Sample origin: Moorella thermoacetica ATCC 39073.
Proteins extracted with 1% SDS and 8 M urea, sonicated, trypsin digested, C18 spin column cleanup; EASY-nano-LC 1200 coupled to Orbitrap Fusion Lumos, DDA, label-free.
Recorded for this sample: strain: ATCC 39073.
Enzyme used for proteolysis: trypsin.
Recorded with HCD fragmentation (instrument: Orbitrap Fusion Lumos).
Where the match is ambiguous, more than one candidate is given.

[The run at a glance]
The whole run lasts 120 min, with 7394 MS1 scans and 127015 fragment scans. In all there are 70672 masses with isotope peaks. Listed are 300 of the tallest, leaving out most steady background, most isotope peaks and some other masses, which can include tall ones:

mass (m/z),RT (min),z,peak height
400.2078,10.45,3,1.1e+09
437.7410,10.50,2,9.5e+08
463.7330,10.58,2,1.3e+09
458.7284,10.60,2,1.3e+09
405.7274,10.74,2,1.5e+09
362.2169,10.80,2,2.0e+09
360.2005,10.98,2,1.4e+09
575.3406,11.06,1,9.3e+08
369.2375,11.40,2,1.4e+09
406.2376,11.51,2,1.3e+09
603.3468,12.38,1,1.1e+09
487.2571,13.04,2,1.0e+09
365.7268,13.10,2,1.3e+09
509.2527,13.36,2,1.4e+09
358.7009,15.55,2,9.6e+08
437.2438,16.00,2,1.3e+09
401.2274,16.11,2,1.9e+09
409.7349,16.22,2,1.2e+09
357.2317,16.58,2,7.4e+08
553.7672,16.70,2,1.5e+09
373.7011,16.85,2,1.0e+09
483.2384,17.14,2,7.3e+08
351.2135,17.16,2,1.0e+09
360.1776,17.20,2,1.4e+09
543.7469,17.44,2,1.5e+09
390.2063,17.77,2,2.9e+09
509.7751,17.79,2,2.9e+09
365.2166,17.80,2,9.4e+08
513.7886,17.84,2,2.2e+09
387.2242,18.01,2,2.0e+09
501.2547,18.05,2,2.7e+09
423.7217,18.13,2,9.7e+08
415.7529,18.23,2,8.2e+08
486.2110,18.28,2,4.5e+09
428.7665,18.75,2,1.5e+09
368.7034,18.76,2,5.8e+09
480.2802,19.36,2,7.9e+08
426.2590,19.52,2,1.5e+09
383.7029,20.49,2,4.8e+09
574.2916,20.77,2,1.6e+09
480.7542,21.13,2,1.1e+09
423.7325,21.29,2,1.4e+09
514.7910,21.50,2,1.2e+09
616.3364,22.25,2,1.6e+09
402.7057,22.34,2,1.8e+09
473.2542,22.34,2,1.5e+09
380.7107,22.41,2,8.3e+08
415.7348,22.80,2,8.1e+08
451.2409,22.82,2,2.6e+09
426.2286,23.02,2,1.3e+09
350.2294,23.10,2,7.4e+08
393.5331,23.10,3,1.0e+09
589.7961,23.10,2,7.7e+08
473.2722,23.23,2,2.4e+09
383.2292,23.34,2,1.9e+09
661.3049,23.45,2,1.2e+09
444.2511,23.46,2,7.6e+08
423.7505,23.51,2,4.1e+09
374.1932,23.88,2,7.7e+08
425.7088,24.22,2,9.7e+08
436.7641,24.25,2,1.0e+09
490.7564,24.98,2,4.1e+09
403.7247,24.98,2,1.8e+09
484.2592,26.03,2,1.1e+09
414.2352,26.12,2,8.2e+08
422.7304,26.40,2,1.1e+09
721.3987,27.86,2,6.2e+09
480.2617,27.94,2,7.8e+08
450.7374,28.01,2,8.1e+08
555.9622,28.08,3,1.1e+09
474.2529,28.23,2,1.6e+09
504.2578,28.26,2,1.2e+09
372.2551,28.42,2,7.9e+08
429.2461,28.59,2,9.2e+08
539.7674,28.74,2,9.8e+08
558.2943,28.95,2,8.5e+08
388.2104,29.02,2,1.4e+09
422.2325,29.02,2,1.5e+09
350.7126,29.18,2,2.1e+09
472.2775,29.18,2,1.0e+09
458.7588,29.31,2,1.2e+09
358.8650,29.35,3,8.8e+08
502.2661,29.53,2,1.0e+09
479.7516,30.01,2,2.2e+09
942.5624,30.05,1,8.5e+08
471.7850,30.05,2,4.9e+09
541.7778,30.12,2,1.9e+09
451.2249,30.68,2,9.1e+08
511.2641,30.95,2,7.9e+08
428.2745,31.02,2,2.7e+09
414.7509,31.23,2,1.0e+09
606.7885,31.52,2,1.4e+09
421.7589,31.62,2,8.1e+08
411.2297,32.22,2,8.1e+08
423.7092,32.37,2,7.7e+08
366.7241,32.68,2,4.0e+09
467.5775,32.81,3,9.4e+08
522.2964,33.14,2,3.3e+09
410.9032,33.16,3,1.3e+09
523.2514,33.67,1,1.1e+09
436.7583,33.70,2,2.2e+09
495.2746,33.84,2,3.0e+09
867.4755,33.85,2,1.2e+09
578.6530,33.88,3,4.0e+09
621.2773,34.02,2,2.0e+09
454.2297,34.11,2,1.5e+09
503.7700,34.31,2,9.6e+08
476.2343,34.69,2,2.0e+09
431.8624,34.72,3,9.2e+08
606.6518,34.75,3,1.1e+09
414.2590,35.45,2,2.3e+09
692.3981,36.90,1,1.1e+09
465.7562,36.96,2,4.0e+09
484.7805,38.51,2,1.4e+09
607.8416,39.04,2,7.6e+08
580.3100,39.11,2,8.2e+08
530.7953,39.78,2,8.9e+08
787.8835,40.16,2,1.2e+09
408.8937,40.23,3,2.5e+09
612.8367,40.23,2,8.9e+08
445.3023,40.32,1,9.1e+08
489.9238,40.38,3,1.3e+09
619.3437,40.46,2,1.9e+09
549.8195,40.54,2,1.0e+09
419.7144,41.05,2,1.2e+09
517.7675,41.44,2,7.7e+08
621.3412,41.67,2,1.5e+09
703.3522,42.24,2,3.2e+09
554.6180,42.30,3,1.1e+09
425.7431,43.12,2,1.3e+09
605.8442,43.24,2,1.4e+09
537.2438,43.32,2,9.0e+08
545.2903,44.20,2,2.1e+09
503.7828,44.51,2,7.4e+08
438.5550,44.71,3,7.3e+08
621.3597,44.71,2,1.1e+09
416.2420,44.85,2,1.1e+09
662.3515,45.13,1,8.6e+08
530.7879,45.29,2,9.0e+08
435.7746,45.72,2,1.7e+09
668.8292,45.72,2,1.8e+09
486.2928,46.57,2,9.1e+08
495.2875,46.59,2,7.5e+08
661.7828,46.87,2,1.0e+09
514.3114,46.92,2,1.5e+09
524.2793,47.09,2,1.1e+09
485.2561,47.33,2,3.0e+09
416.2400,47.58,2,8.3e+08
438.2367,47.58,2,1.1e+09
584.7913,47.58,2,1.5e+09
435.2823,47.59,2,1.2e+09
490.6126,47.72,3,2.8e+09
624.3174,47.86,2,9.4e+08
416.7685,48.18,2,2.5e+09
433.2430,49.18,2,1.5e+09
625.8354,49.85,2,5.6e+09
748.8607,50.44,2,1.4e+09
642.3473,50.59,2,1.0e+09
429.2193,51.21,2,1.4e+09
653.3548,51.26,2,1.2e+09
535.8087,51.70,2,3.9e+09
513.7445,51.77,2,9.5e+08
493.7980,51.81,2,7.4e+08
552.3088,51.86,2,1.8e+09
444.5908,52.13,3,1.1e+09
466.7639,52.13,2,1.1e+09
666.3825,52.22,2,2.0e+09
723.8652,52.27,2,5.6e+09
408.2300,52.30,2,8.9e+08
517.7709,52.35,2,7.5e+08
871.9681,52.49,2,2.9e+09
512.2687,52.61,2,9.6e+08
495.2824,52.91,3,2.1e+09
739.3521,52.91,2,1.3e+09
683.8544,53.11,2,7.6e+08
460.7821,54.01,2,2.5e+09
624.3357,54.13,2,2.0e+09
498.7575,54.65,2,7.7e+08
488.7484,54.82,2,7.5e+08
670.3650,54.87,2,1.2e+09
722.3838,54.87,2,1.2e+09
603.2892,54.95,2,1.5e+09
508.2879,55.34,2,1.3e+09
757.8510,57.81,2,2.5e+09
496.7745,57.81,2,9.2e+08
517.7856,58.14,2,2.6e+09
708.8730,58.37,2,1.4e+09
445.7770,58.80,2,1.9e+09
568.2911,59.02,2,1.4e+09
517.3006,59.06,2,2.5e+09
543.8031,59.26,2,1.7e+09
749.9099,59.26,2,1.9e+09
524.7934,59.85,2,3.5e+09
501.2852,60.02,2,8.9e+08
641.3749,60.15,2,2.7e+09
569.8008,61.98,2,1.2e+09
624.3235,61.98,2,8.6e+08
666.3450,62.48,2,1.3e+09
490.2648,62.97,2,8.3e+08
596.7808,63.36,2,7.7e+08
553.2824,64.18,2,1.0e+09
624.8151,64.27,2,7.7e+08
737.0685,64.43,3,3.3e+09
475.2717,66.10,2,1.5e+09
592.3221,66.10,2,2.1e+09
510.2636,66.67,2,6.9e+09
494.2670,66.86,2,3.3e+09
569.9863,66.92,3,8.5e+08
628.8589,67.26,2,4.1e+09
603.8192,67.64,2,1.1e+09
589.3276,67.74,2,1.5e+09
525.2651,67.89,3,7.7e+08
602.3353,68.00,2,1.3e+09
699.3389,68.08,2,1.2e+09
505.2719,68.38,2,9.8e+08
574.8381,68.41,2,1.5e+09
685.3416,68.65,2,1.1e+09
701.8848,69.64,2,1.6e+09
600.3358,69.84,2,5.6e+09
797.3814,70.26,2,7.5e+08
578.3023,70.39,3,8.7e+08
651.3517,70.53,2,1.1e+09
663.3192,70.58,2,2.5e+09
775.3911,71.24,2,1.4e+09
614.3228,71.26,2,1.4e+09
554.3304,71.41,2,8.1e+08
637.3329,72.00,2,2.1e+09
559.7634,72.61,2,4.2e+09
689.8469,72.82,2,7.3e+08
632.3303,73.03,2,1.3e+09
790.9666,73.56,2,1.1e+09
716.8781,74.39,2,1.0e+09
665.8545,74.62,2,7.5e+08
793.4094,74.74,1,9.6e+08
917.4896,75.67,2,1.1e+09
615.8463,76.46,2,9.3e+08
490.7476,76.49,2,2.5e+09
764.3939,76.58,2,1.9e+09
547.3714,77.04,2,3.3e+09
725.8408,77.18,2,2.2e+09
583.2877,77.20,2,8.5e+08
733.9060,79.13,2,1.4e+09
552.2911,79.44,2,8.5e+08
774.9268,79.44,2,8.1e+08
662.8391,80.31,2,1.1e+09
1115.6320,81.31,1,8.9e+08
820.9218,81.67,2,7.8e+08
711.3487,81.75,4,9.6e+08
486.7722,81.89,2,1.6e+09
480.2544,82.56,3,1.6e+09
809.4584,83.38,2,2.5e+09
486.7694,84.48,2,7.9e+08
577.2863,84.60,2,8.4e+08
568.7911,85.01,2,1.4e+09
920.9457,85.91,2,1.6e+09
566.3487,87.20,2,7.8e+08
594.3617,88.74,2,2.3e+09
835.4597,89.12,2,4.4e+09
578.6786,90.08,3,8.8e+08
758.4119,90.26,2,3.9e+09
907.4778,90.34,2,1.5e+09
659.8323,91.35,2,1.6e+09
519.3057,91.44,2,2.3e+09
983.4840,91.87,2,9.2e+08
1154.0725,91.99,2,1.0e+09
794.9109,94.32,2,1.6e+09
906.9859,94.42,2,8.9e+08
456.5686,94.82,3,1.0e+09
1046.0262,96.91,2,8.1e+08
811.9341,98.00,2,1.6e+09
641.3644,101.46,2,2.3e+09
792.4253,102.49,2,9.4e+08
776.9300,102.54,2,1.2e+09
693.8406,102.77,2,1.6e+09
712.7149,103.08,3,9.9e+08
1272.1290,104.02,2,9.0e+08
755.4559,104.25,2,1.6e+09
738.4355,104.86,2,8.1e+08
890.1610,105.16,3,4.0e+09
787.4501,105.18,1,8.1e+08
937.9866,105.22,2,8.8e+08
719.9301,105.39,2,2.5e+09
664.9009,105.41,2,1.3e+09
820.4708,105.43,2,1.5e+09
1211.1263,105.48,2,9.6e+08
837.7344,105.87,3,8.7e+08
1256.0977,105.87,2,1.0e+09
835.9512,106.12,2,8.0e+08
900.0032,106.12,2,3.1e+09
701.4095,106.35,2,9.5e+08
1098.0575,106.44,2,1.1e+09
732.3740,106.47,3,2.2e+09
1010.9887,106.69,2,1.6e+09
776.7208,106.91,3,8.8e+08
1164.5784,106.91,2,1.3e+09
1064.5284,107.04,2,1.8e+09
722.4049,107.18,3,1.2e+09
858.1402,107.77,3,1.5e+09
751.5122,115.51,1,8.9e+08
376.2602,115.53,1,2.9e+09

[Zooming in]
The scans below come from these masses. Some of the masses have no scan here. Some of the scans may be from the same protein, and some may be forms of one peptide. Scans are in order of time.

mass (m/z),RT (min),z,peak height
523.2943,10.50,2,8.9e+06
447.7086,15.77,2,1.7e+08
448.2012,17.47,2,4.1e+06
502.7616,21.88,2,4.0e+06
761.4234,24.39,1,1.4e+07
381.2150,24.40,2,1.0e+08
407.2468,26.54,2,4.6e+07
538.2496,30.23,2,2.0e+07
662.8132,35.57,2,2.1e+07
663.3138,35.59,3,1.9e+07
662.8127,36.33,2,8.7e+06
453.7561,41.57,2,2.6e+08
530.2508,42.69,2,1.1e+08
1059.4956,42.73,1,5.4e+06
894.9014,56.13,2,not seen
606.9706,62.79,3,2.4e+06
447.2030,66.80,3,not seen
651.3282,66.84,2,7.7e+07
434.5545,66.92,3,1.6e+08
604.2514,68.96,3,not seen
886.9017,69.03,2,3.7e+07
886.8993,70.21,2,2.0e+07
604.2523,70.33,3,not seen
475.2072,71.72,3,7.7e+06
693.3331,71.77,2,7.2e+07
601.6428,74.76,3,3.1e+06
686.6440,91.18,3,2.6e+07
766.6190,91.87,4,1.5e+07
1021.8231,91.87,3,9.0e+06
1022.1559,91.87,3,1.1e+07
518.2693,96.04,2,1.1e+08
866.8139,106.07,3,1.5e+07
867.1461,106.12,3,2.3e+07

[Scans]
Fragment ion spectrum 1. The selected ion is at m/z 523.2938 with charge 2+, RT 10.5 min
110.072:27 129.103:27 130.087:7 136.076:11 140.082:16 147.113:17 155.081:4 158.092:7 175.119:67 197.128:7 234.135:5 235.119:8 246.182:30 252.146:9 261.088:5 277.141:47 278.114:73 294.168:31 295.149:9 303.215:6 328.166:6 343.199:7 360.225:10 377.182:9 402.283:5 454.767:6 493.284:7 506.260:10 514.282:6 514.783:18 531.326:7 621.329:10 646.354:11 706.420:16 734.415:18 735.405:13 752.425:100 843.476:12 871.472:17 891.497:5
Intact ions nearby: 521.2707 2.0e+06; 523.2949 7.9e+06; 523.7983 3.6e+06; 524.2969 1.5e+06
Fragment assignments: y1 175.119 | y6 752.425 | y7^2 454.767 | b2 294.168 | b5 621.329 | b6 734.415 | b7 871.472 | y1-NH3 158.092 | y2-NH3 295.149 | y6-NH3 735.405 | y7-NH3 891.497 | b2-NH3 277.141 | a6 706.420 | a7 843.476 | parent-NH3^2 514.783 | internal-PV 197.128 | imm(H) 110.072
Sequences that fit:
* HRPVMIHR: 0.99
From: Threonine--tRNA ligase (thrS, Q2RHM9)

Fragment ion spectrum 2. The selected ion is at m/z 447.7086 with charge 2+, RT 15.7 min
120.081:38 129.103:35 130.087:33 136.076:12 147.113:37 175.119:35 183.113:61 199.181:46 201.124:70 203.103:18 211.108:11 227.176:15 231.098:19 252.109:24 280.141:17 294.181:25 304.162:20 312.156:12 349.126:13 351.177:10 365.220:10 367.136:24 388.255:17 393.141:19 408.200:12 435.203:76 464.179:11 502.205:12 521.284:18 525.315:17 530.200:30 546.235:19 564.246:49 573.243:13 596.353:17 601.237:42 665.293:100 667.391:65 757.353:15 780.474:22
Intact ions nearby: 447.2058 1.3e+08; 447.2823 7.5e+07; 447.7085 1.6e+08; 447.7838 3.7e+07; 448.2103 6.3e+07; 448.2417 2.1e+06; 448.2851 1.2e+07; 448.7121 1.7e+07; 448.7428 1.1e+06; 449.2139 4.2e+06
Fragment assignments: y1 147.113 | y2 294.181 | y3 365.220 | y6 757.353 | b2 252.109 | b3 367.136 | b4 530.200 | b5 601.237 | y1-H2O 129.103 | y1-NH3 130.087 | b3-H2O 349.126 | a4 502.205 | a5 573.243 | internal-NDY 393.141 | internal-NDYA 464.179 | imm(F) 120.081 | imm(Y) 136.076
Sequences that fit:
* HNDYAFK: 0.99
From: Threonine--tRNA ligase (thrS, Q2RHM9)
Apparently also in the isolation window: ILAAHAGLK (2+, m/z 447.28): b2 227.176 | y4 388.255 | y5 525.315 | y6 596.353 | y7 667.391 | y8 780.474

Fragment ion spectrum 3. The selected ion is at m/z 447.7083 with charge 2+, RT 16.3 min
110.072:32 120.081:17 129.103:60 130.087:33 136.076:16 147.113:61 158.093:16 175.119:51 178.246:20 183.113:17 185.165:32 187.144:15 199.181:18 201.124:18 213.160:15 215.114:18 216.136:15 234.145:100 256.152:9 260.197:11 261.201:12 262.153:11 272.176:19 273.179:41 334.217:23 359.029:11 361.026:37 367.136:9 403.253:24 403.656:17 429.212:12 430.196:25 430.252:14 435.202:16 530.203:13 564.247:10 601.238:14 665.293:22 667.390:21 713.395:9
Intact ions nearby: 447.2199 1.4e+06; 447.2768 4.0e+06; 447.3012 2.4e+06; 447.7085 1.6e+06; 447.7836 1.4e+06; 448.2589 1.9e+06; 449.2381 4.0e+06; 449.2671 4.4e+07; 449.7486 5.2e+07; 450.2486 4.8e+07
Same precursor as scan 2. Recurring here: that scan's b3, b4, b5 and y1.
Fragment assignments: y1 147.113 | b3 367.136 | b4 530.203 | b5 601.238 | y1-H2O 129.103 | y1-NH3 130.087 | imm(H) 110.072 | imm(F) 120.081 | imm(Y) 136.076
Sequences that fit:
* HNDYAFK: 0.99
From: Threonine--tRNA ligase (thrS, Q2RHM9)

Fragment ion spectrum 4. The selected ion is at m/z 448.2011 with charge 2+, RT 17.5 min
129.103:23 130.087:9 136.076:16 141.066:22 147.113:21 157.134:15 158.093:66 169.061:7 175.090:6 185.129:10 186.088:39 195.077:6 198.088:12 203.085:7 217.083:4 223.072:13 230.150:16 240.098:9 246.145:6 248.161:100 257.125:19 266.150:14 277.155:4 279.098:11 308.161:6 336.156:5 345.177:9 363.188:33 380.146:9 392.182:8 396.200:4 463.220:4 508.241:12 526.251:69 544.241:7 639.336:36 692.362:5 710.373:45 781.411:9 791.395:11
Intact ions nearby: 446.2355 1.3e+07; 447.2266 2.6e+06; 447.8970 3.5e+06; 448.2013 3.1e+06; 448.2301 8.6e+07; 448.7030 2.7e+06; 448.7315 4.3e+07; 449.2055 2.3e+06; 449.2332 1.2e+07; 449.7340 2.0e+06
Fragment assignments: no ion series assigned
Sequences that fit: unknown

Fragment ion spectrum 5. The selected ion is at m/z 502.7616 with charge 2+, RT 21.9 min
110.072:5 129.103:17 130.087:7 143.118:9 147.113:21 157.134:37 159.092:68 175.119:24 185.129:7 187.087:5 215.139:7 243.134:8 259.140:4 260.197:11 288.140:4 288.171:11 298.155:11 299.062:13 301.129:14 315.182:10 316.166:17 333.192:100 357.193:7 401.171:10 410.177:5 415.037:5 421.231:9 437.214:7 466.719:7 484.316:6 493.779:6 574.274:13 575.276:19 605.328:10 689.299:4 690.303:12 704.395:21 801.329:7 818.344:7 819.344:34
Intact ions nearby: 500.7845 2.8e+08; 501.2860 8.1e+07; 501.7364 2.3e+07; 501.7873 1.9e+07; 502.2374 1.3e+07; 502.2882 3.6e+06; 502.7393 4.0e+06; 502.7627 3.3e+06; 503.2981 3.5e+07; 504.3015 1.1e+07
Fragment assignments: y1 175.119 | y5 605.328 | y6 704.395 | y7^2 421.231 | b2 301.129 | y2-NH3 259.140 | imm(H) 110.072
Sequences that fit:
* YHVELSTR: 0.80
From: Threonine--tRNA ligase (thrS, Q2RHM9), if the peptide is right

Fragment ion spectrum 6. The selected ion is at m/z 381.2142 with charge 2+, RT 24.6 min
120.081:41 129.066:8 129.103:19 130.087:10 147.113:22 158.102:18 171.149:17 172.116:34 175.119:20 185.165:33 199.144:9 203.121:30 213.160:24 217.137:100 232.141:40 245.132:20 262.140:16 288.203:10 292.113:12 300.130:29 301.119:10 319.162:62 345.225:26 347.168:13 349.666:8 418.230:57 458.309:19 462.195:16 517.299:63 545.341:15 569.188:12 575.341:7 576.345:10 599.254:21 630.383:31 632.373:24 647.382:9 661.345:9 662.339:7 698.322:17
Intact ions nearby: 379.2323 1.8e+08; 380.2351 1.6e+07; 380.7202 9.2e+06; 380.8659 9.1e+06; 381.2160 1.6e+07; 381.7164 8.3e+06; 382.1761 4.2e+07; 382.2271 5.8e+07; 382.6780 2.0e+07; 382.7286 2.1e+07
Fragment assignments: y1 147.113 | y2 262.140 | y3 319.162 | y4 418.230 | y5 517.299 | y6 630.383 | b2 245.132 | y1-H2O 129.103 | y1-NH3 130.087 | a2 217.137 | internal-VV-CO 171.149 | internal-LV-CO 185.165 | internal-VV 199.144 | internal-LV 213.160
Sequences that fit:
* MLVVGDK: 0.99
From: Threonine--tRNA ligase (thrS, Q2RHM9)

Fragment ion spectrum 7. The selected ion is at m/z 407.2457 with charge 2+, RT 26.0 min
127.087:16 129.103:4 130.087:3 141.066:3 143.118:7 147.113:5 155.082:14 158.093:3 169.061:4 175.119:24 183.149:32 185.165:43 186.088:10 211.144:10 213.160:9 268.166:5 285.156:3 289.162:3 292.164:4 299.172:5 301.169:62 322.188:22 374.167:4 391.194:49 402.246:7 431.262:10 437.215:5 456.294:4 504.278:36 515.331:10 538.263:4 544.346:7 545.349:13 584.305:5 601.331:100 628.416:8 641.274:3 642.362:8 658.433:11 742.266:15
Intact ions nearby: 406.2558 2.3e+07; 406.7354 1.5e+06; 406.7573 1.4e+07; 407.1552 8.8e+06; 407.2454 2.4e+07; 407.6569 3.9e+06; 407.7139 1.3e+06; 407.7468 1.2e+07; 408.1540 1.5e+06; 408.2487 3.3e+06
Fragment assignments: y1 175.119 | y3 391.194 | y4 504.278 | y5 601.331 | y5^2 301.169 | b2 213.160 | y1-NH3 158.093 | y3-NH3 374.167 | y5-NH3 584.305 | y5-H2O^2 292.164 | a2 185.165 | internal-LP-CO 183.149 | internal-LP 211.144
Sequences that fit:
* VLPITDR: 0.98
From: Threonine--tRNA ligase (thrS, Q2RHM9)

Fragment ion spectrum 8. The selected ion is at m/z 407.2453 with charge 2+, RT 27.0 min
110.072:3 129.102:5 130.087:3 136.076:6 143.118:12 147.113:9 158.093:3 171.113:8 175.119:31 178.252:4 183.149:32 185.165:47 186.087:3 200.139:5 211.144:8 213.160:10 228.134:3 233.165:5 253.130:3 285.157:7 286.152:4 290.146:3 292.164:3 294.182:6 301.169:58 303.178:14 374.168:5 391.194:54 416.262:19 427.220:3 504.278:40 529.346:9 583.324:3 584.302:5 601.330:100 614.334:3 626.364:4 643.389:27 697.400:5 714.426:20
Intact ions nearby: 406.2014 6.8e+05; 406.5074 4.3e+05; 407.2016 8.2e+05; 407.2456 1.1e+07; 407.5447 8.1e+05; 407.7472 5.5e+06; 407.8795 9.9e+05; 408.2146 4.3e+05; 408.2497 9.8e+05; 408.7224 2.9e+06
The same precursor as scan 7. The peaks in common include scan 7's b2, y1, y3, y4, y5 and y5^2.
Fragment assignments: y1 175.119 | y2 290.146 | y3 391.194 | y4 504.278 | y5 601.330 | y5^2 301.169 | b2 213.160 | y1-NH3 158.093 | y3-NH3 374.168 | y5-H2O 583.324 | y5-NH3 584.302 | y5-H2O^2 292.164 | a2 185.165 | internal-LP-CO 183.149 | internal-LP 211.144 | internal-PITD 427.220
Sequences that fit:
* VLPITDR: 0.99
From: Threonine--tRNA ligase (thrS, Q2RHM9)

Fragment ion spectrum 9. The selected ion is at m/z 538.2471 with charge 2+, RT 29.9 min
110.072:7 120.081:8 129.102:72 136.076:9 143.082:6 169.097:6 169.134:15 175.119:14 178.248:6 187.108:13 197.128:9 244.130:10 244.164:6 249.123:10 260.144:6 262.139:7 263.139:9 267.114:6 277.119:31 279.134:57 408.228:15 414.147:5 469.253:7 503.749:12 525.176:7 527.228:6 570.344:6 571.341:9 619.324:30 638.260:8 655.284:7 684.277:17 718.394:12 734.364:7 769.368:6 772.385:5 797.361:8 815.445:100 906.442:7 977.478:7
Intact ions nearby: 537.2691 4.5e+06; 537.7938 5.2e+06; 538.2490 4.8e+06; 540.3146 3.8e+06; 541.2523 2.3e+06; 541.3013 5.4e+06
Fragment assignments: y2 279.134 | b2 143.082 | b6 684.277 | b7 797.361 | a7 769.368 | imm(H) 110.072 | imm(Y) 136.076
Sequences that fit:
* AAQM(+15.99)EHIPY: 0.45
From: Threonine--tRNA ligase (thrS, Q2RHM9), if the peptide is right

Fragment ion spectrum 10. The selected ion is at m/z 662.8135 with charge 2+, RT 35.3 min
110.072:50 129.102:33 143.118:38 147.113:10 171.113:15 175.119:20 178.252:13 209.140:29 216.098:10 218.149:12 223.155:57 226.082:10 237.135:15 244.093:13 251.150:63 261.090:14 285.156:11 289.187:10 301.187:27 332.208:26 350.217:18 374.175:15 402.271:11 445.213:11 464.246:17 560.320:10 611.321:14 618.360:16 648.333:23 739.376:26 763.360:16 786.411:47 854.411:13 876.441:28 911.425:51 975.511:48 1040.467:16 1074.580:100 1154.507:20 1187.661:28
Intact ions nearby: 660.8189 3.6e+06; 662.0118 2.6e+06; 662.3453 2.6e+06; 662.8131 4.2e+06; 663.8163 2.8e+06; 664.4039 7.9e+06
Fragment assignments: y1 147.113 | y3 301.187 | y4 464.246 | y5 611.321 | y7 739.376 | y8 854.411 | y9 911.425 | y10 1040.467 | y11 1154.507 | b2 171.113 | b3 285.156 | y1-H2O 129.102 | a2 143.118 | internal-DGA 244.093
Sequences that fit:
* AVNEGDGAFYGPK: 0.99
From: Threonine--tRNA ligase (thrS, Q2RHM9)

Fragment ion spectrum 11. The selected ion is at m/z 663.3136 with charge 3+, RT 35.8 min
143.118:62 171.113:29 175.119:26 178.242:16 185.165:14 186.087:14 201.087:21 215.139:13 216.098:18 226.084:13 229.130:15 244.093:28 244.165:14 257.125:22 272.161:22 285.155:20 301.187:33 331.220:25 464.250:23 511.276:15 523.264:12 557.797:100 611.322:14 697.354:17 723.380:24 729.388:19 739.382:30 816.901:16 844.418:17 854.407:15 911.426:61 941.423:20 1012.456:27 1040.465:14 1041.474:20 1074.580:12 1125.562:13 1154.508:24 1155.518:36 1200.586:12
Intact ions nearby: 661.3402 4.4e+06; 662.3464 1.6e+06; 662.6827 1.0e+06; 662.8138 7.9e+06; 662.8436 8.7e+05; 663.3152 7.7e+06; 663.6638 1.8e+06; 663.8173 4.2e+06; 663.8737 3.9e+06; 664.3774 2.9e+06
Compared with scan 10, the neutral mass is about 663.31 Da heavier. Shared peaks include scan 10's y3, y4, y5, y7, y8, y9, y10 and y11.
Fragment assignments: y2 244.165 | y3 301.187 | y4 464.250 | y5 611.322 | y7 739.382 | y8 854.407 | y9 911.426 | y10 1040.465 | y11 1154.508 | internal-DGA 244.093 | internal-AVN 285.155
Sequences that fit:
* AKGM(+15.99)PYAVNEGDGAFYGPK: 0.99
From: Threonine--tRNA ligase (thrS, Q2RHM9)

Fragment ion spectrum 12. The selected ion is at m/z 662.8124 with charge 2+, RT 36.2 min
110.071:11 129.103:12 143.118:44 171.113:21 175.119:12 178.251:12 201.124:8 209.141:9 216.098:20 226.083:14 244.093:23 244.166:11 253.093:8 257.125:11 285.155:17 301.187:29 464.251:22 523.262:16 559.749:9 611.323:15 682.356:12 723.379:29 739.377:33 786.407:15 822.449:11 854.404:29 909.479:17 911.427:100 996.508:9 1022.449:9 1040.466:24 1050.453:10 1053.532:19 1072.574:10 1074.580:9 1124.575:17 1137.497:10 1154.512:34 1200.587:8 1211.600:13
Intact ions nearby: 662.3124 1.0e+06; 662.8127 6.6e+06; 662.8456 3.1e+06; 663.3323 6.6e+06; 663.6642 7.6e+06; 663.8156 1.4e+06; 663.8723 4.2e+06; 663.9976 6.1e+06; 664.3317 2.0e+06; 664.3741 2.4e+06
The same precursor as scan 10. The peaks in common include that scan's y3, y4, y5, y7, y8, y9, y10 and y11.
Fragment assignments: y2 244.166 | y3 301.187 | y4 464.251 | y5 611.323 | y6 682.356 | y7 739.377 | y8 854.404 | y9 911.427 | y10 1040.466 | y11 1154.512 | b2 171.113 | b3 285.155 | y1-H2O 129.103 | y10-H2O 1022.449 | a2 143.118 | internal-NE-CO 216.098 | internal-NE-H2O 226.083 | internal-NE 244.093
Sequences that fit:
* AVNEGDGAFYGPK: 0.99
From: Threonine--tRNA ligase (thrS, Q2RHM9)

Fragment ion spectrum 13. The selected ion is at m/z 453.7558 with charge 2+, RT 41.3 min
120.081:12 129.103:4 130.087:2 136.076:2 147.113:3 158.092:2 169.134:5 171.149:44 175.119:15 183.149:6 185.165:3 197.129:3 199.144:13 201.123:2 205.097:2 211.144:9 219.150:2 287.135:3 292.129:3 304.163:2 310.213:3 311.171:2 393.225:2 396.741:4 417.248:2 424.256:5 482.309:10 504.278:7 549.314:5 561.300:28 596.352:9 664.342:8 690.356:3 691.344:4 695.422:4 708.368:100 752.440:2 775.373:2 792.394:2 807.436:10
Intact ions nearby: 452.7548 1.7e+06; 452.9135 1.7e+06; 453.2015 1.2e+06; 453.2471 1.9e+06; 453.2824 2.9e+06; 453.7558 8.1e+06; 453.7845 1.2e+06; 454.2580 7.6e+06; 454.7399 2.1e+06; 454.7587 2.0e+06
Fragment assignments: y1 175.119 | y2 304.163 | y3 417.248 | y4 504.278 | y5 561.300 | y6 708.368 | y7 807.436 | b2 199.144 | y1-NH3 158.092 | y2-NH3 287.135 | y6-H2O 690.356 | y6-NH3 691.344 | a2 171.149 | internal-SI 201.123 | internal-FG 205.097 | internal-FGS 292.129 | imm(F) 120.081
Sequences that fit:
* VVFGSIER: 0.99
From: Threonine--tRNA ligase (thrS, Q2RHM9)

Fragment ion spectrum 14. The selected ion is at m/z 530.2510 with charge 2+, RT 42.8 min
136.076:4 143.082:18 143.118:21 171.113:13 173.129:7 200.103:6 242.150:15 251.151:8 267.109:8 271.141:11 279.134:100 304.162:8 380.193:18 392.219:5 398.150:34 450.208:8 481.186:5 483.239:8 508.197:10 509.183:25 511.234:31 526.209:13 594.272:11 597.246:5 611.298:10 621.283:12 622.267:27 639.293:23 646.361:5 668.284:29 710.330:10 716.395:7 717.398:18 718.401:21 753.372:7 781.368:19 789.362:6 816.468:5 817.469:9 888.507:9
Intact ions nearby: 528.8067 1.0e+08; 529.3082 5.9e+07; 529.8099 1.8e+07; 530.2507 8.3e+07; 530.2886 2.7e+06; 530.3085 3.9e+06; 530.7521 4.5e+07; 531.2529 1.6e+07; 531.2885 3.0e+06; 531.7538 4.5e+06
Fragment assignments: y2 279.134 | y3 392.219 | y6 789.362 | b2 143.082 | b3 271.141 | b6 668.284 | b7 781.368 | y7-H2O^2 450.208 | a7 753.372 | internal-EHI 380.193 | internal-MEH 398.150 | internal-MEHI 511.234 | internal-QMEH 526.209 | imm(Y) 136.076
Sequences that fit:
* AAQMEHIPY: 0.95
From: Threonine--tRNA ligase (thrS, Q2RHM9)

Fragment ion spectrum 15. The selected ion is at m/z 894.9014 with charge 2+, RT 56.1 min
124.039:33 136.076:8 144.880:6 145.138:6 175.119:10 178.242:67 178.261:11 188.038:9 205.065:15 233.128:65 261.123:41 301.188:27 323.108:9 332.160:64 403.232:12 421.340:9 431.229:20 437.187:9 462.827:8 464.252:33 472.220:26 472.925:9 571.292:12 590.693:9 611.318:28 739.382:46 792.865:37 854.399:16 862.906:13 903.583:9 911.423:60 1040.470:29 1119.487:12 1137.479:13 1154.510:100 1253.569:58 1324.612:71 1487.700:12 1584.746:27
Relative to scan 11, the neutral mass is about 199.13 Da lighter. Shared peaks include scan 11's y3, y4, y5, y7, y8, y9, y10 and y11.
Fragment assignments: y3 301.188 | y4 464.252 | y5 611.318 | y7 739.382 | y8 854.399 | y9 911.423 | y10 1040.470 | y11 1154.510 | y12 1253.569 | y13 1324.612 | y14 1487.700 | y15 1584.746 | y15^2 792.865 | b2 205.065 | y11-NH3 1137.479 | b5-CH4SO 472.220 | b6-CH4SO 571.292 | internal-PY-CO 233.128 | internal-PY 261.123 | internal-PYA 332.160 | internal-PYAV 431.229 | imm(Y) 136.076
Sequences that fit:
* GM(+15.99)PYAVNEGDGAFYGPK: 0.99
From: Threonine--tRNA ligase (thrS, Q2RHM9)

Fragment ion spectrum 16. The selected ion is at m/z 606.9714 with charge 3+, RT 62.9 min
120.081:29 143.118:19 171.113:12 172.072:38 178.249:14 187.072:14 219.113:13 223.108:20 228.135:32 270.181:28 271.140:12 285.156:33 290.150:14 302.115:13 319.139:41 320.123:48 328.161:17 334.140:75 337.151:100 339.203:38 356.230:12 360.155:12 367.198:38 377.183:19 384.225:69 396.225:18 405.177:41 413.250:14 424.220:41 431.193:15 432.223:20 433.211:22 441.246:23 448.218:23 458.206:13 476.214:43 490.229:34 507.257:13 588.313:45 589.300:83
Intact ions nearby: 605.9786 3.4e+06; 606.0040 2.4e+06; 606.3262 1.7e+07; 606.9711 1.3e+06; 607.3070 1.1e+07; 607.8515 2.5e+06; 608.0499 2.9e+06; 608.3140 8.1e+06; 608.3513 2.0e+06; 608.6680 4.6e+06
Fragment assignments: no ion series assigned
Sequences that fit: none found

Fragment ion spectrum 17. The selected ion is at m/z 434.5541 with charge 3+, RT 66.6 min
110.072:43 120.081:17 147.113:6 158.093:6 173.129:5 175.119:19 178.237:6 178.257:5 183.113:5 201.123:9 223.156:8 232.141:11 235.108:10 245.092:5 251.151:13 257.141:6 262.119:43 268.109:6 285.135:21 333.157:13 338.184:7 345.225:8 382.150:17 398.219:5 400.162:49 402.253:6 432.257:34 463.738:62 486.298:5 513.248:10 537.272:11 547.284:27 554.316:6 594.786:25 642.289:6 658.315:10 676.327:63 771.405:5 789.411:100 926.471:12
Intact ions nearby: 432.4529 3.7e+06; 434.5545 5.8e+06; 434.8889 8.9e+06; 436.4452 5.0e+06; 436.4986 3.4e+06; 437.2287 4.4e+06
Fragment assignments: y1 175.119 | y2 232.141 | y3 345.225 | y4 432.257 | y5 547.284 | y6 676.327 | y7 789.411 | y8 926.471 | y8^2 463.738 | y9^2 537.272 | y10^2 594.786 | b4 513.248 | y1-NH3 158.093 | y6-H2O 658.315 | y7-H2O 771.405 | a2 201.123 | internal-HL-CO 223.156 | internal-HL 251.151 | internal-FH-CO 257.141 | internal-FH 285.135 | internal-FHL 398.219 | internal-DFH 400.162 | imm(H) 110.072 | imm(F) 120.081
Sequences that fit:
* IDFHLEDSLGR: 0.99
From: Threonine--tRNA ligase (thrS, Q2RHM9)

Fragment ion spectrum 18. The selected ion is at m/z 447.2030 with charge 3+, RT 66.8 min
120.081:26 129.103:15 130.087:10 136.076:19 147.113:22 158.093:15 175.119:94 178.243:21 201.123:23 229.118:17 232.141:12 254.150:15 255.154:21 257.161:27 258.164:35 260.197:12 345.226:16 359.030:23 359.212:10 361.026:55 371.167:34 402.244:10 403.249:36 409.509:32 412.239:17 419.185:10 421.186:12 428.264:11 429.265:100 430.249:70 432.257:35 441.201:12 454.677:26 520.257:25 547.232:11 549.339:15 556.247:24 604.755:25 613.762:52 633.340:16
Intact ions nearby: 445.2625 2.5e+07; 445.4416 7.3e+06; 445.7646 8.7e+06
Relative to scan 17, the neutral mass is about 37.95 Da heavier. Shared peaks include that scan's y1, y2, y3 and y4. Moved by the same mass, divided by the ion's charge: scan 17's y9^2 to 556.247, y10^2 to 613.762.
Fragment assignments: y1 175.119 | y2 232.141 | y3 345.226 | y4 432.257 | y9^2 556.247 | y9^3 371.167 | y10^2 613.762 | y10^3 409.509 | b2 229.118 | b7^2 454.677 | y1-NH3 158.093 | y10-H2O^2 604.755 | a2 201.123 | parent-H2O^3 441.201 | imm(F) 120.081
Sequences that fit:
* IDFHLEDSLGR and a calcium ion in place of two protons (+37.947 Da), position not fixed by the fragments: 0.90
From: Threonine--tRNA ligase (thrS, Q2RHM9)

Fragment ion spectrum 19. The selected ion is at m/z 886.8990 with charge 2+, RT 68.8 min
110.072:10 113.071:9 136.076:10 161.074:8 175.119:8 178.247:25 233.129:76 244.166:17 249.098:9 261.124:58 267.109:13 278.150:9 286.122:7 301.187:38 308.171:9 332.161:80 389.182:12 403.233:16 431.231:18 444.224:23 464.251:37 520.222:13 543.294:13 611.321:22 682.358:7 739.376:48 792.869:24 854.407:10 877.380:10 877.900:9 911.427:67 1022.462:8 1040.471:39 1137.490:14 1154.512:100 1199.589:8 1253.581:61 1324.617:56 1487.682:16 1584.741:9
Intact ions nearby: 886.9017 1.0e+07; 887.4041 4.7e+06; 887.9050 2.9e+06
Compared with scan 15, this peptide measures about 16.00 Da lighter. The peaks in common include that scan's y9, y10, y11, y12, y13, y14, y15 and y15^2.
Fragment assignments: y2 244.166 | y3 301.187 | y4 464.251 | y5 611.321 | y6 682.358 | y7 739.376 | y8 854.407 | y9 911.427 | y10 1040.471 | y11 1154.512 | y12 1253.581 | y13 1324.617 | y14 1487.682 | y15 1584.741 | y15^2 792.869 | b3 286.122 | b5 520.222 | y10-H2O 1022.462 | y11-NH3 1137.490 | a2 161.074 | parent-H2O^2 877.900 | internal-PY-CO 233.129 | internal-PY 261.124 | internal-PYA 332.161 | internal-PYAV 431.231 | imm(Y) 136.076
Sequences that fit:
* GMPYAVNEGDGAFYGPK: 0.99
From: Threonine--tRNA ligase (thrS, Q2RHM9)

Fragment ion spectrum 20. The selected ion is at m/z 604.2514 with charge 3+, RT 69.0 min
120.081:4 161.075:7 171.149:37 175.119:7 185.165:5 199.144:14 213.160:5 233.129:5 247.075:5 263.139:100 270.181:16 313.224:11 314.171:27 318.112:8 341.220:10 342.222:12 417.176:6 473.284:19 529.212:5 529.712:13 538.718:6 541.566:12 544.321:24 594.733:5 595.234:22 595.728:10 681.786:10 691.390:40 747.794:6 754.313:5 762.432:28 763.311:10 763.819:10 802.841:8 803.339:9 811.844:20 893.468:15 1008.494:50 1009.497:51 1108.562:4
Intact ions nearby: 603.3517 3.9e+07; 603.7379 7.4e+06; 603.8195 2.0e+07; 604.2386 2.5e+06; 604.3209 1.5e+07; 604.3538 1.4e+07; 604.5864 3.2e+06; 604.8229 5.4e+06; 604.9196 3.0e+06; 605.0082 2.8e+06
Fragment assignments: y13^2 681.786 | y14^2 763.311 | y15^2 811.844 | y15^3 541.566 | y14-H2O^2 754.313 | y15-H2O^2 802.841 | y15-NH3^2 803.339 | a2 161.075 | imm(F) 120.081 | y14^2 iso1 763.819
Sequences that fit:
* GMPYAVNEGDGAFYGPK + a calcium ion in place of two protons (+37.947 Da) (site open): 0.40
From: Threonine--tRNA ligase (thrS, Q2RHM9), if the peptide is right

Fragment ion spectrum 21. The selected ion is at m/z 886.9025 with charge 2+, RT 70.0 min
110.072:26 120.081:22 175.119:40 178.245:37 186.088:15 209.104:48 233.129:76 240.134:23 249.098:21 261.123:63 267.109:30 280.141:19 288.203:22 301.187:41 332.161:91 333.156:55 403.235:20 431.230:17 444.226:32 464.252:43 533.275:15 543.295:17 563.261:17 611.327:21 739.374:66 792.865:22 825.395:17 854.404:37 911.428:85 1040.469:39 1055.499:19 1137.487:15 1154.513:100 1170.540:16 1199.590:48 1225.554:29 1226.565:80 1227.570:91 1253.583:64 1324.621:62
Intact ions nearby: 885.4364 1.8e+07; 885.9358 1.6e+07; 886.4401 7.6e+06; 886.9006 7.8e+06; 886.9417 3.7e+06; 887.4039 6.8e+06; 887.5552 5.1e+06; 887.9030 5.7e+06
The same precursor as scan 19. Recurring here: scan 19's y7, y8, y9, y10, y11, y12, y13 and y15^2.
Fragment assignments: y3 301.187 | y4 464.252 | y7 739.374 | y8 854.404 | y9 911.428 | y10 1040.469 | y11 1154.513 | y12 1253.583 | y13 1324.621 | y15^2 792.865 | y11-NH3 1137.487 | internal-PYA 332.161 | internal-PYAV 431.230 | imm(F) 120.081
Sequences that fit:
* GMPYAVNEGDGAFYGPK: 0.99
From: Threonine--tRNA ligase (thrS, Q2RHM9)

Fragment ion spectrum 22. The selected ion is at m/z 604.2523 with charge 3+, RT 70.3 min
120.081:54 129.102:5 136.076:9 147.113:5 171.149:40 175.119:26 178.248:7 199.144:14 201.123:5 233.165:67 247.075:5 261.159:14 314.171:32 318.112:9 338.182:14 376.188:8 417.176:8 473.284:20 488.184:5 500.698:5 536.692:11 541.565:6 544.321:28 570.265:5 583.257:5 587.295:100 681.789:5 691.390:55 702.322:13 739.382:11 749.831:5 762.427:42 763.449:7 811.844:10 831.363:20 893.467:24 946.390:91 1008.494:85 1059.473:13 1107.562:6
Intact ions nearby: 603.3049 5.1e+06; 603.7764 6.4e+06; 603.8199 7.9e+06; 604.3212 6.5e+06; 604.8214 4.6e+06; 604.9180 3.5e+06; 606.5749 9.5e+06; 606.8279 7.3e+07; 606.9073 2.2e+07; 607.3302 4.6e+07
Fragment assignments: y1 147.113 | y7 739.382 | y13^2 681.789 | y15^2 811.844 | y15^3 541.565 | y1-H2O 129.102 | imm(F) 120.081 | imm(Y) 136.076
Sequences that fit:
* GMPYAVNEGDGAFYGPK plus a calcium ion in place of two protons (+37.947 Da), site not determined: 0.40
From: Threonine--tRNA ligase (thrS, Q2RHM9), if the peptide is right

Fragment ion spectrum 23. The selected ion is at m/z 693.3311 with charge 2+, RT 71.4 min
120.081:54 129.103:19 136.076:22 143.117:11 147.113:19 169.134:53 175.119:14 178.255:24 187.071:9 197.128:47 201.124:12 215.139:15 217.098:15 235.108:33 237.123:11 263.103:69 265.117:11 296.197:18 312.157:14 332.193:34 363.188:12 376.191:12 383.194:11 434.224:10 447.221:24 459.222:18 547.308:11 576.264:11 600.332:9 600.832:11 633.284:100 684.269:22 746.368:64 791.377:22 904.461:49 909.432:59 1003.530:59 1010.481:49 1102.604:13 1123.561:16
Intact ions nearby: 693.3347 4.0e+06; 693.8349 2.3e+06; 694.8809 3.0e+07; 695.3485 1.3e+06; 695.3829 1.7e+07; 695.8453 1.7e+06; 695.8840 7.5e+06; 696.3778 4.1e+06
Fragment assignments: y1 147.113 | y3 332.193 | y4 447.221 | y5 576.264 | y6 633.284 | y7 746.368 | y8 909.432 | y9 1010.481 | y10 1123.561 | b2 263.103 | b3 376.191 | y1-H2O 129.103 | b4-H2O 459.222 | a2 235.108 | internal-LT-H2O 197.128 | internal-LT 215.139 | internal-TY-CO 237.123 | internal-TY 265.117 | imm(F) 120.081 | imm(Y) 136.076
Sequences that fit:
* FDLTYIGEDGQK: 0.99
From: Threonine--tRNA ligase (thrS, Q2RHM9)
Apparently also in the isolation window: GEPVVLEDLATDK (2+, m/z 693.36): b2 187.071 | y3 363.188 | b4 383.194 | y4 434.224 | y5 547.308 | y7 791.377 | y8 904.461 | y9 1003.530 | y10 1102.604

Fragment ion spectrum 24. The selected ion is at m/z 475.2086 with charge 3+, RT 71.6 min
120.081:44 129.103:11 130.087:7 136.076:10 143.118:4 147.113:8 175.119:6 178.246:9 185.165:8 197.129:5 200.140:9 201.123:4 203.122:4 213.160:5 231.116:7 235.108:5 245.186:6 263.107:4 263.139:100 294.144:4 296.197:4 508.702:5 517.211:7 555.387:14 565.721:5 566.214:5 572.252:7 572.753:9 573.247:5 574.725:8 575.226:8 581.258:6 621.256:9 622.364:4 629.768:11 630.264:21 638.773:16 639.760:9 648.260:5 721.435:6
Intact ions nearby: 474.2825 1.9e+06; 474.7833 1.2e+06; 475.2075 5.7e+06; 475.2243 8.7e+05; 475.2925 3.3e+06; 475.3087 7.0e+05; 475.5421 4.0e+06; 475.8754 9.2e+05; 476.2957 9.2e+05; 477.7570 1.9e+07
Fragment assignments: no ion series assigned
Sequences that fit: no peptide assigned

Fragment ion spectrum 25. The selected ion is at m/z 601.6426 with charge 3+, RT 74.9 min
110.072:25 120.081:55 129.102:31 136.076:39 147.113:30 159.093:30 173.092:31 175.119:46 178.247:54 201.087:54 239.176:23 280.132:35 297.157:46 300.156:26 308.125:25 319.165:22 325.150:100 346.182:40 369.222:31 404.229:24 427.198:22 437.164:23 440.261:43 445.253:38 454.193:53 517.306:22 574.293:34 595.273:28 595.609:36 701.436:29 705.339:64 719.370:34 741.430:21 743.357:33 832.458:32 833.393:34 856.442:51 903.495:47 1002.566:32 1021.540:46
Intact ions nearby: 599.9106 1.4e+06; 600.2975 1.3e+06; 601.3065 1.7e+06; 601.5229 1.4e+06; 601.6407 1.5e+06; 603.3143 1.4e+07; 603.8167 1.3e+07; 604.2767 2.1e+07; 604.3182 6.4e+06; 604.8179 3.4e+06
Fragment assignments: y1 147.113 | y3 319.165 | y5 517.306 | y9 1021.540 | y1-H2O 129.102 | imm(H) 110.072 | imm(Y) 136.076
Sequences that fit:
* AAQMEHIPYMLVVGDK with an M+1 precursor: 0.55
From: Threonine--tRNA ligase (thrS, Q2RHM9), if the peptide is right

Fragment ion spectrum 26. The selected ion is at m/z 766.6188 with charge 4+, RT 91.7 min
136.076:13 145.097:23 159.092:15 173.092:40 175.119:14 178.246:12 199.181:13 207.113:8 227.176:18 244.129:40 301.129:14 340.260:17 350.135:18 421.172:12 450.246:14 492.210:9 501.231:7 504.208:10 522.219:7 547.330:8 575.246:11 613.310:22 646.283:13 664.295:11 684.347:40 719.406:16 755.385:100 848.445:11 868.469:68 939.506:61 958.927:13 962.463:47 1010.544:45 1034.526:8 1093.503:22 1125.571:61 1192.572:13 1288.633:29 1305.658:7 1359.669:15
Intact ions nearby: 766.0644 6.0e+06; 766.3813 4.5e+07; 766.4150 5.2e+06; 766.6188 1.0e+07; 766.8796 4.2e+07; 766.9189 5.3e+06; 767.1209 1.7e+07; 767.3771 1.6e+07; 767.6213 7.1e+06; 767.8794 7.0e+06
Fragment assignments: y1 175.119 | y7 719.406 | y8 848.445 | y9 1034.526 | b2 301.129 | b17^2 958.927 | imm(Y) 136.076 | imm(W) 159.092
Sequences that fit:
* YHVELSTRPDNAMGSEEIWETATSALR: 0.90
From: Threonine--tRNA ligase (thrS, Q2RHM9)
Apparently also in the isolation window: LILVMPETMSIER (2+, m/z 766.42): b2 227.176 | b3 340.260 | y8 962.463 | y9 1093.503 | y10 1192.572 | y11 1305.658

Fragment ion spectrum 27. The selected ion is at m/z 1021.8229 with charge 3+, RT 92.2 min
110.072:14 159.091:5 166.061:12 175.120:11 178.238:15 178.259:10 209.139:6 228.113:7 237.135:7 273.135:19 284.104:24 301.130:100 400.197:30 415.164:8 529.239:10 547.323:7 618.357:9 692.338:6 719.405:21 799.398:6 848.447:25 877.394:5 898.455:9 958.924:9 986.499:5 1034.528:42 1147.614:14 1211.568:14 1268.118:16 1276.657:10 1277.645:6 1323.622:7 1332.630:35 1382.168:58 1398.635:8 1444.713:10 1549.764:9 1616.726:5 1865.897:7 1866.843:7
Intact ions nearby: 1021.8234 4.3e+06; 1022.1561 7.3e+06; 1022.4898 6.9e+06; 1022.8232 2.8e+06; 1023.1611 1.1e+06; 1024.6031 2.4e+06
Same neutral mass as scan 26, at another charge and at about the same time. Recurring here: that scan's b2, b17^2, y1, y7, y8 and y9.
Fragment assignments: y1 175.120 | y5 547.323 | y6 618.357 | y7 719.405 | y8 848.447 | y9 1034.528 | y10 1147.614 | y11 1276.657 | y14 1549.764 | y17 1865.897 | y22^2 1211.568 | y23^2 1268.118 | y24^2 1332.630 | y25^2 1382.168 | b2 301.130 | b3 400.197 | b4 529.239 | b8 986.499 | b12^2 692.338 | b17^2 958.924 | y24-H2O^2 1323.622 | a2 273.135 | internal-HV-CO 209.139 | internal-HV 237.135 | imm(H) 110.072 | imm(W) 159.091
Sequences that fit:
* YHVELSTRPDNAMGSEEIWETATSALR: 0.99
From: Threonine--tRNA ligase (thrS, Q2RHM9)

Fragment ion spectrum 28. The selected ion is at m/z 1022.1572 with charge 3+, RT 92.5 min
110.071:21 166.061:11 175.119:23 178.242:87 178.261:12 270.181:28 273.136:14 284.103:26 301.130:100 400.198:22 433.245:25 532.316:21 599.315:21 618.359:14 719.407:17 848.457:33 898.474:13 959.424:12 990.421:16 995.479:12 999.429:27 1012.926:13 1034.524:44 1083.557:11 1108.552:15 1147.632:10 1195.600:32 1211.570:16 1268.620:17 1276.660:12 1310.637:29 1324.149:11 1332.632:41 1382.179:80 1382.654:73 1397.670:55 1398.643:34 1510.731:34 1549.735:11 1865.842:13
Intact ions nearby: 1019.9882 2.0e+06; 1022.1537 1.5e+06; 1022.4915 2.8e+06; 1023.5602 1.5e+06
Fragment assignments: y1 175.119 | y6 618.359 | y7 719.407 | y8 848.457 | y9 1034.524 | y11 1276.660 | y14 1549.735 | y22^2 1211.570 | y24^2 1332.632 | y25^2 1382.179 | b2 301.130 | b3 400.198 | b9 1083.557 | a2 273.136 | imm(H) 110.071
Sequences that fit:
* YHVELSTRPDNAMGSEEIWETATSALR with an M+1 precursor: 0.98
From: Threonine--tRNA ligase (thrS, Q2RHM9)

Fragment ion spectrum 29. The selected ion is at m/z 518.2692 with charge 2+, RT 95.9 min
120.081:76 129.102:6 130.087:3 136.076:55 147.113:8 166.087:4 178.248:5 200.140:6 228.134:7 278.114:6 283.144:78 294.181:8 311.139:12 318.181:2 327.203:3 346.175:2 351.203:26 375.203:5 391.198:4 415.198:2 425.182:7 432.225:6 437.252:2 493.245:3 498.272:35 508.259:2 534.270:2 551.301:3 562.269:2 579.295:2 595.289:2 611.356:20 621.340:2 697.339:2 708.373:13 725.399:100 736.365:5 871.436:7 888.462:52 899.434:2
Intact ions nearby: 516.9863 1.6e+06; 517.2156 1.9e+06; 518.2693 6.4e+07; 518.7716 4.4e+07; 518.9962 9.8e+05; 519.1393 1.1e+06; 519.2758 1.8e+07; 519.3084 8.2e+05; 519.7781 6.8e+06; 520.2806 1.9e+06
Fragment assignments: y1 147.113 | y2 294.181 | y3 351.203 | y4 498.272 | y5 611.356 | y6 725.399 | y7 888.462 | b2 311.139 | b3 425.182 | y1-H2O 129.102 | y1-NH3 130.087 | y6-NH3 708.373 | y7-NH3 871.436 | a2 283.144 | internal-NL-CO 200.140 | internal-NL 228.134 | internal-YN 278.114 | internal-LFG 318.181 | internal-NLF 375.203 | internal-YNL 391.198 | internal-NLFG 432.225 | imm(F) 120.081 | imm(Y) 136.076
Sequences that fit:
* FYNLFGFK: 0.99
From: Threonine--tRNA ligase (thrS, Q2RHM9)

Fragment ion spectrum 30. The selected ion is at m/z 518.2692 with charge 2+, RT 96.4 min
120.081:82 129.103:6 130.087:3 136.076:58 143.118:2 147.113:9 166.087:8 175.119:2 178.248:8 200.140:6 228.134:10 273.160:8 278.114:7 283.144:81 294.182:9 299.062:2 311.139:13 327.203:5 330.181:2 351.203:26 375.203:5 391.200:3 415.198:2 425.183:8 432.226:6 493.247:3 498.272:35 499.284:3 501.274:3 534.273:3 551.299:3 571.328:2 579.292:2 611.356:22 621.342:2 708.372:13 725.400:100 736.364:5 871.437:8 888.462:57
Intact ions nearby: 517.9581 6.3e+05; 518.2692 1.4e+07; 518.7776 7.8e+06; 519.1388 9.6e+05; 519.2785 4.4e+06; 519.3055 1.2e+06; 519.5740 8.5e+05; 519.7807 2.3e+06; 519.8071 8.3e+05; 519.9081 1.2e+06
The same precursor as scan 29. Shared peaks include scan 29's b3, y1, y2, y3, y4, y5, y6 and y7.
Fragment assignments: y1 147.113 | y2 294.182 | y3 351.203 | y4 498.272 | y5 611.356 | y6 725.400 | y7 888.462 | b2 311.139 | b3 425.183 | y1-H2O 129.103 | y1-NH3 130.087 | y6-NH3 708.372 | y7-NH3 871.437 | a2 283.144 | internal-NL-CO 200.140 | internal-NL 228.134 | internal-YN 278.114 | internal-NLF 375.203 | internal-YNL 391.200 | internal-NLFG 432.226 | imm(F) 120.081 | imm(Y) 136.076
Sequences that fit:
* FYNLFGFK: 0.99
From: Threonine--tRNA ligase (thrS, Q2RHM9)

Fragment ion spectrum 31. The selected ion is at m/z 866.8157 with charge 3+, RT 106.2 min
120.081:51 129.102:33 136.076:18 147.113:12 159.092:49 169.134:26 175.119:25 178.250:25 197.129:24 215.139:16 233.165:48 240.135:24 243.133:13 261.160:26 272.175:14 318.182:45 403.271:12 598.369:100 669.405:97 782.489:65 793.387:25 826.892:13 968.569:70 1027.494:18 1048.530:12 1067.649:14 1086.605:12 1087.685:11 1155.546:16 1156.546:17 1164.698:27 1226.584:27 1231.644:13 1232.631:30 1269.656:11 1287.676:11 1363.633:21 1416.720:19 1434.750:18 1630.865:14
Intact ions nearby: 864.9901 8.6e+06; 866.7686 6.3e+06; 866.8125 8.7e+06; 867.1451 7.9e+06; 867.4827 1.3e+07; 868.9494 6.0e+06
Fragment assignments: y1 175.119 | y5 598.369 | y6 669.405 | y7 782.489 | y8 968.569 | y10 1164.698 | b2 261.160 | b3 318.182 | b9 1086.605 | b12 1287.676 | b13 1434.750 | b15 1630.865 | b12-H2O 1269.656 | a2 233.165 | internal-PV-CO 169.134 | internal-PV 197.129 | internal-IE-CO 215.139 | internal-IE 243.133 | imm(F) 120.081 | imm(Y) 136.076 | imm(W) 159.092
Sequences that fit:
* FIGILIEHYGGSFPVWLAPVQVR: 0.99
From: Threonine--tRNA ligase (thrS, Q2RHM9)

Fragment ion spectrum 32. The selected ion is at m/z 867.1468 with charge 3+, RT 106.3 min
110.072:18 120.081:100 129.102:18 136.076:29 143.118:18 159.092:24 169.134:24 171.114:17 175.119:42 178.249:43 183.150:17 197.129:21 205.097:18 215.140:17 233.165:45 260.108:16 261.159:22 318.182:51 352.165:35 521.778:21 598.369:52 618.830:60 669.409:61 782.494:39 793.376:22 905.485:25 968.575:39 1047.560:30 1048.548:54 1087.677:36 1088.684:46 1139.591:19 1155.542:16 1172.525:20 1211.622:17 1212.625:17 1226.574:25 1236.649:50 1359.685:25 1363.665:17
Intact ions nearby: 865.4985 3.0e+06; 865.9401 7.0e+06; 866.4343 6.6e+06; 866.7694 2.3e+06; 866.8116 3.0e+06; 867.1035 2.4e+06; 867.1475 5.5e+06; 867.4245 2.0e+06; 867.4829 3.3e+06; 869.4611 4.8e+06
Fragment assignments: y1 175.119 | y5 598.369 | y6 669.409 | y7 782.494 | y8 968.575 | b2 261.159 | b3 318.182 | a2 233.165 | internal-IG-CO 143.118 | internal-PV-CO 169.134 | internal-IG 171.114 | internal-PV 197.129 | imm(H) 110.072 | imm(F) 120.081 | imm(Y) 136.076 | imm(W) 159.092
Sequences that fit:
* FIGILIEHYGGSFPVWLAPVQVR with an M+1 precursor: 0.90
From: Threonine--tRNA ligase (thrS, Q2RHM9)

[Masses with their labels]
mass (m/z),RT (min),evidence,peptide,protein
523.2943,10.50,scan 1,HRPVMIHR,thrS
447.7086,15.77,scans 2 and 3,HNDYAFK,thrS
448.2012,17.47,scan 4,unknown,-
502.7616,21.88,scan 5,YHVELSTR (uncertain),"thrS, if the peptide is right"
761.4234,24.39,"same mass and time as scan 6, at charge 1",MLVVGDK,thrS
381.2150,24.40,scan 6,MLVVGDK,thrS
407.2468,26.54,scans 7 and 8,VLPITDR,thrS
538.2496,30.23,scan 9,AAQM(+15.99)EHIPY (only a guess),"thrS, if the peptide is right"
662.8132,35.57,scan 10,AVNEGDGAFYGPK,thrS
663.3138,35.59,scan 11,AKGM(+15.99)PYAVNEGDGAFYGPK,thrS
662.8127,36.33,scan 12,AVNEGDGAFYGPK,thrS
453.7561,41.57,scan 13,VVFGSIER,thrS
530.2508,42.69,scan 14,AAQMEHIPY,thrS
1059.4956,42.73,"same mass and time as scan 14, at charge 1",AAQMEHIPY,thrS
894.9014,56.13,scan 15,GM(+15.99)PYAVNEGDGAFYGPK,thrS
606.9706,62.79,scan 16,unknown,-
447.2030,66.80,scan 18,"IDFHLEDSLGR, carrying a calcium ion in place of two protons (+37.947 Da) at an undetermined site",thrS
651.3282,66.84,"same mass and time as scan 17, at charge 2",IDFHLEDSLGR,thrS
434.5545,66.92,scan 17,IDFHLEDSLGR,thrS
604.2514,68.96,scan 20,"GMPYAVNEGDGAFYGPK and a calcium ion in place of two protons (+37.947 Da), position not fixed by the fragments (only a guess)","thrS, if the peptide is right"
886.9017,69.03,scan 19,GMPYAVNEGDGAFYGPK,thrS
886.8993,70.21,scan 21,GMPYAVNEGDGAFYGPK,thrS
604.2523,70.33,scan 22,GMPYAVNEGDGAFYGPK + a calcium ion in place of two protons (+37.947 Da) (site open) (only a guess),"thrS, if the peptide is right"
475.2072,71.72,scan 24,unknown,-
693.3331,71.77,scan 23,FDLTYIGEDGQK,thrS
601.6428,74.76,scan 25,AAQMEHIPYMLVVGDK with an M+1 precursor (uncertain),"thrS, if the peptide is right"
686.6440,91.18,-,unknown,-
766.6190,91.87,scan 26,YHVELSTRPDNAMGSEEIWETATSALR,thrS
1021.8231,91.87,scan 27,YHVELSTRPDNAMGSEEIWETATSALR,thrS
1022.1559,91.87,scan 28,YHVELSTRPDNAMGSEEIWETATSALR with an M+1 precursor,thrS
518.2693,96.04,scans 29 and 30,FYNLFGFK,thrS
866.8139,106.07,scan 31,FIGILIEHYGGSFPVWLAPVQVR,thrS
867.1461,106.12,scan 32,FIGILIEHYGGSFPVWLAPVQVR with an M+1 precursor,thrS

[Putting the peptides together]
- Scans 1, 2, 3, 6, 7, 8, 10, 11, 12, 13, 14, 15, 17, 18, 19, 21, 23, 26, 27, 28, 29, 30, 31 and 32: 14 peptides of Threonine--tRNA ligase (thrS, Q2RHM9). These scans cover residues 405-439, 444-473, 490-554 and 581-596 of its 633 residues. Scans 5, 9, 20, 22 and 25 may belong here too.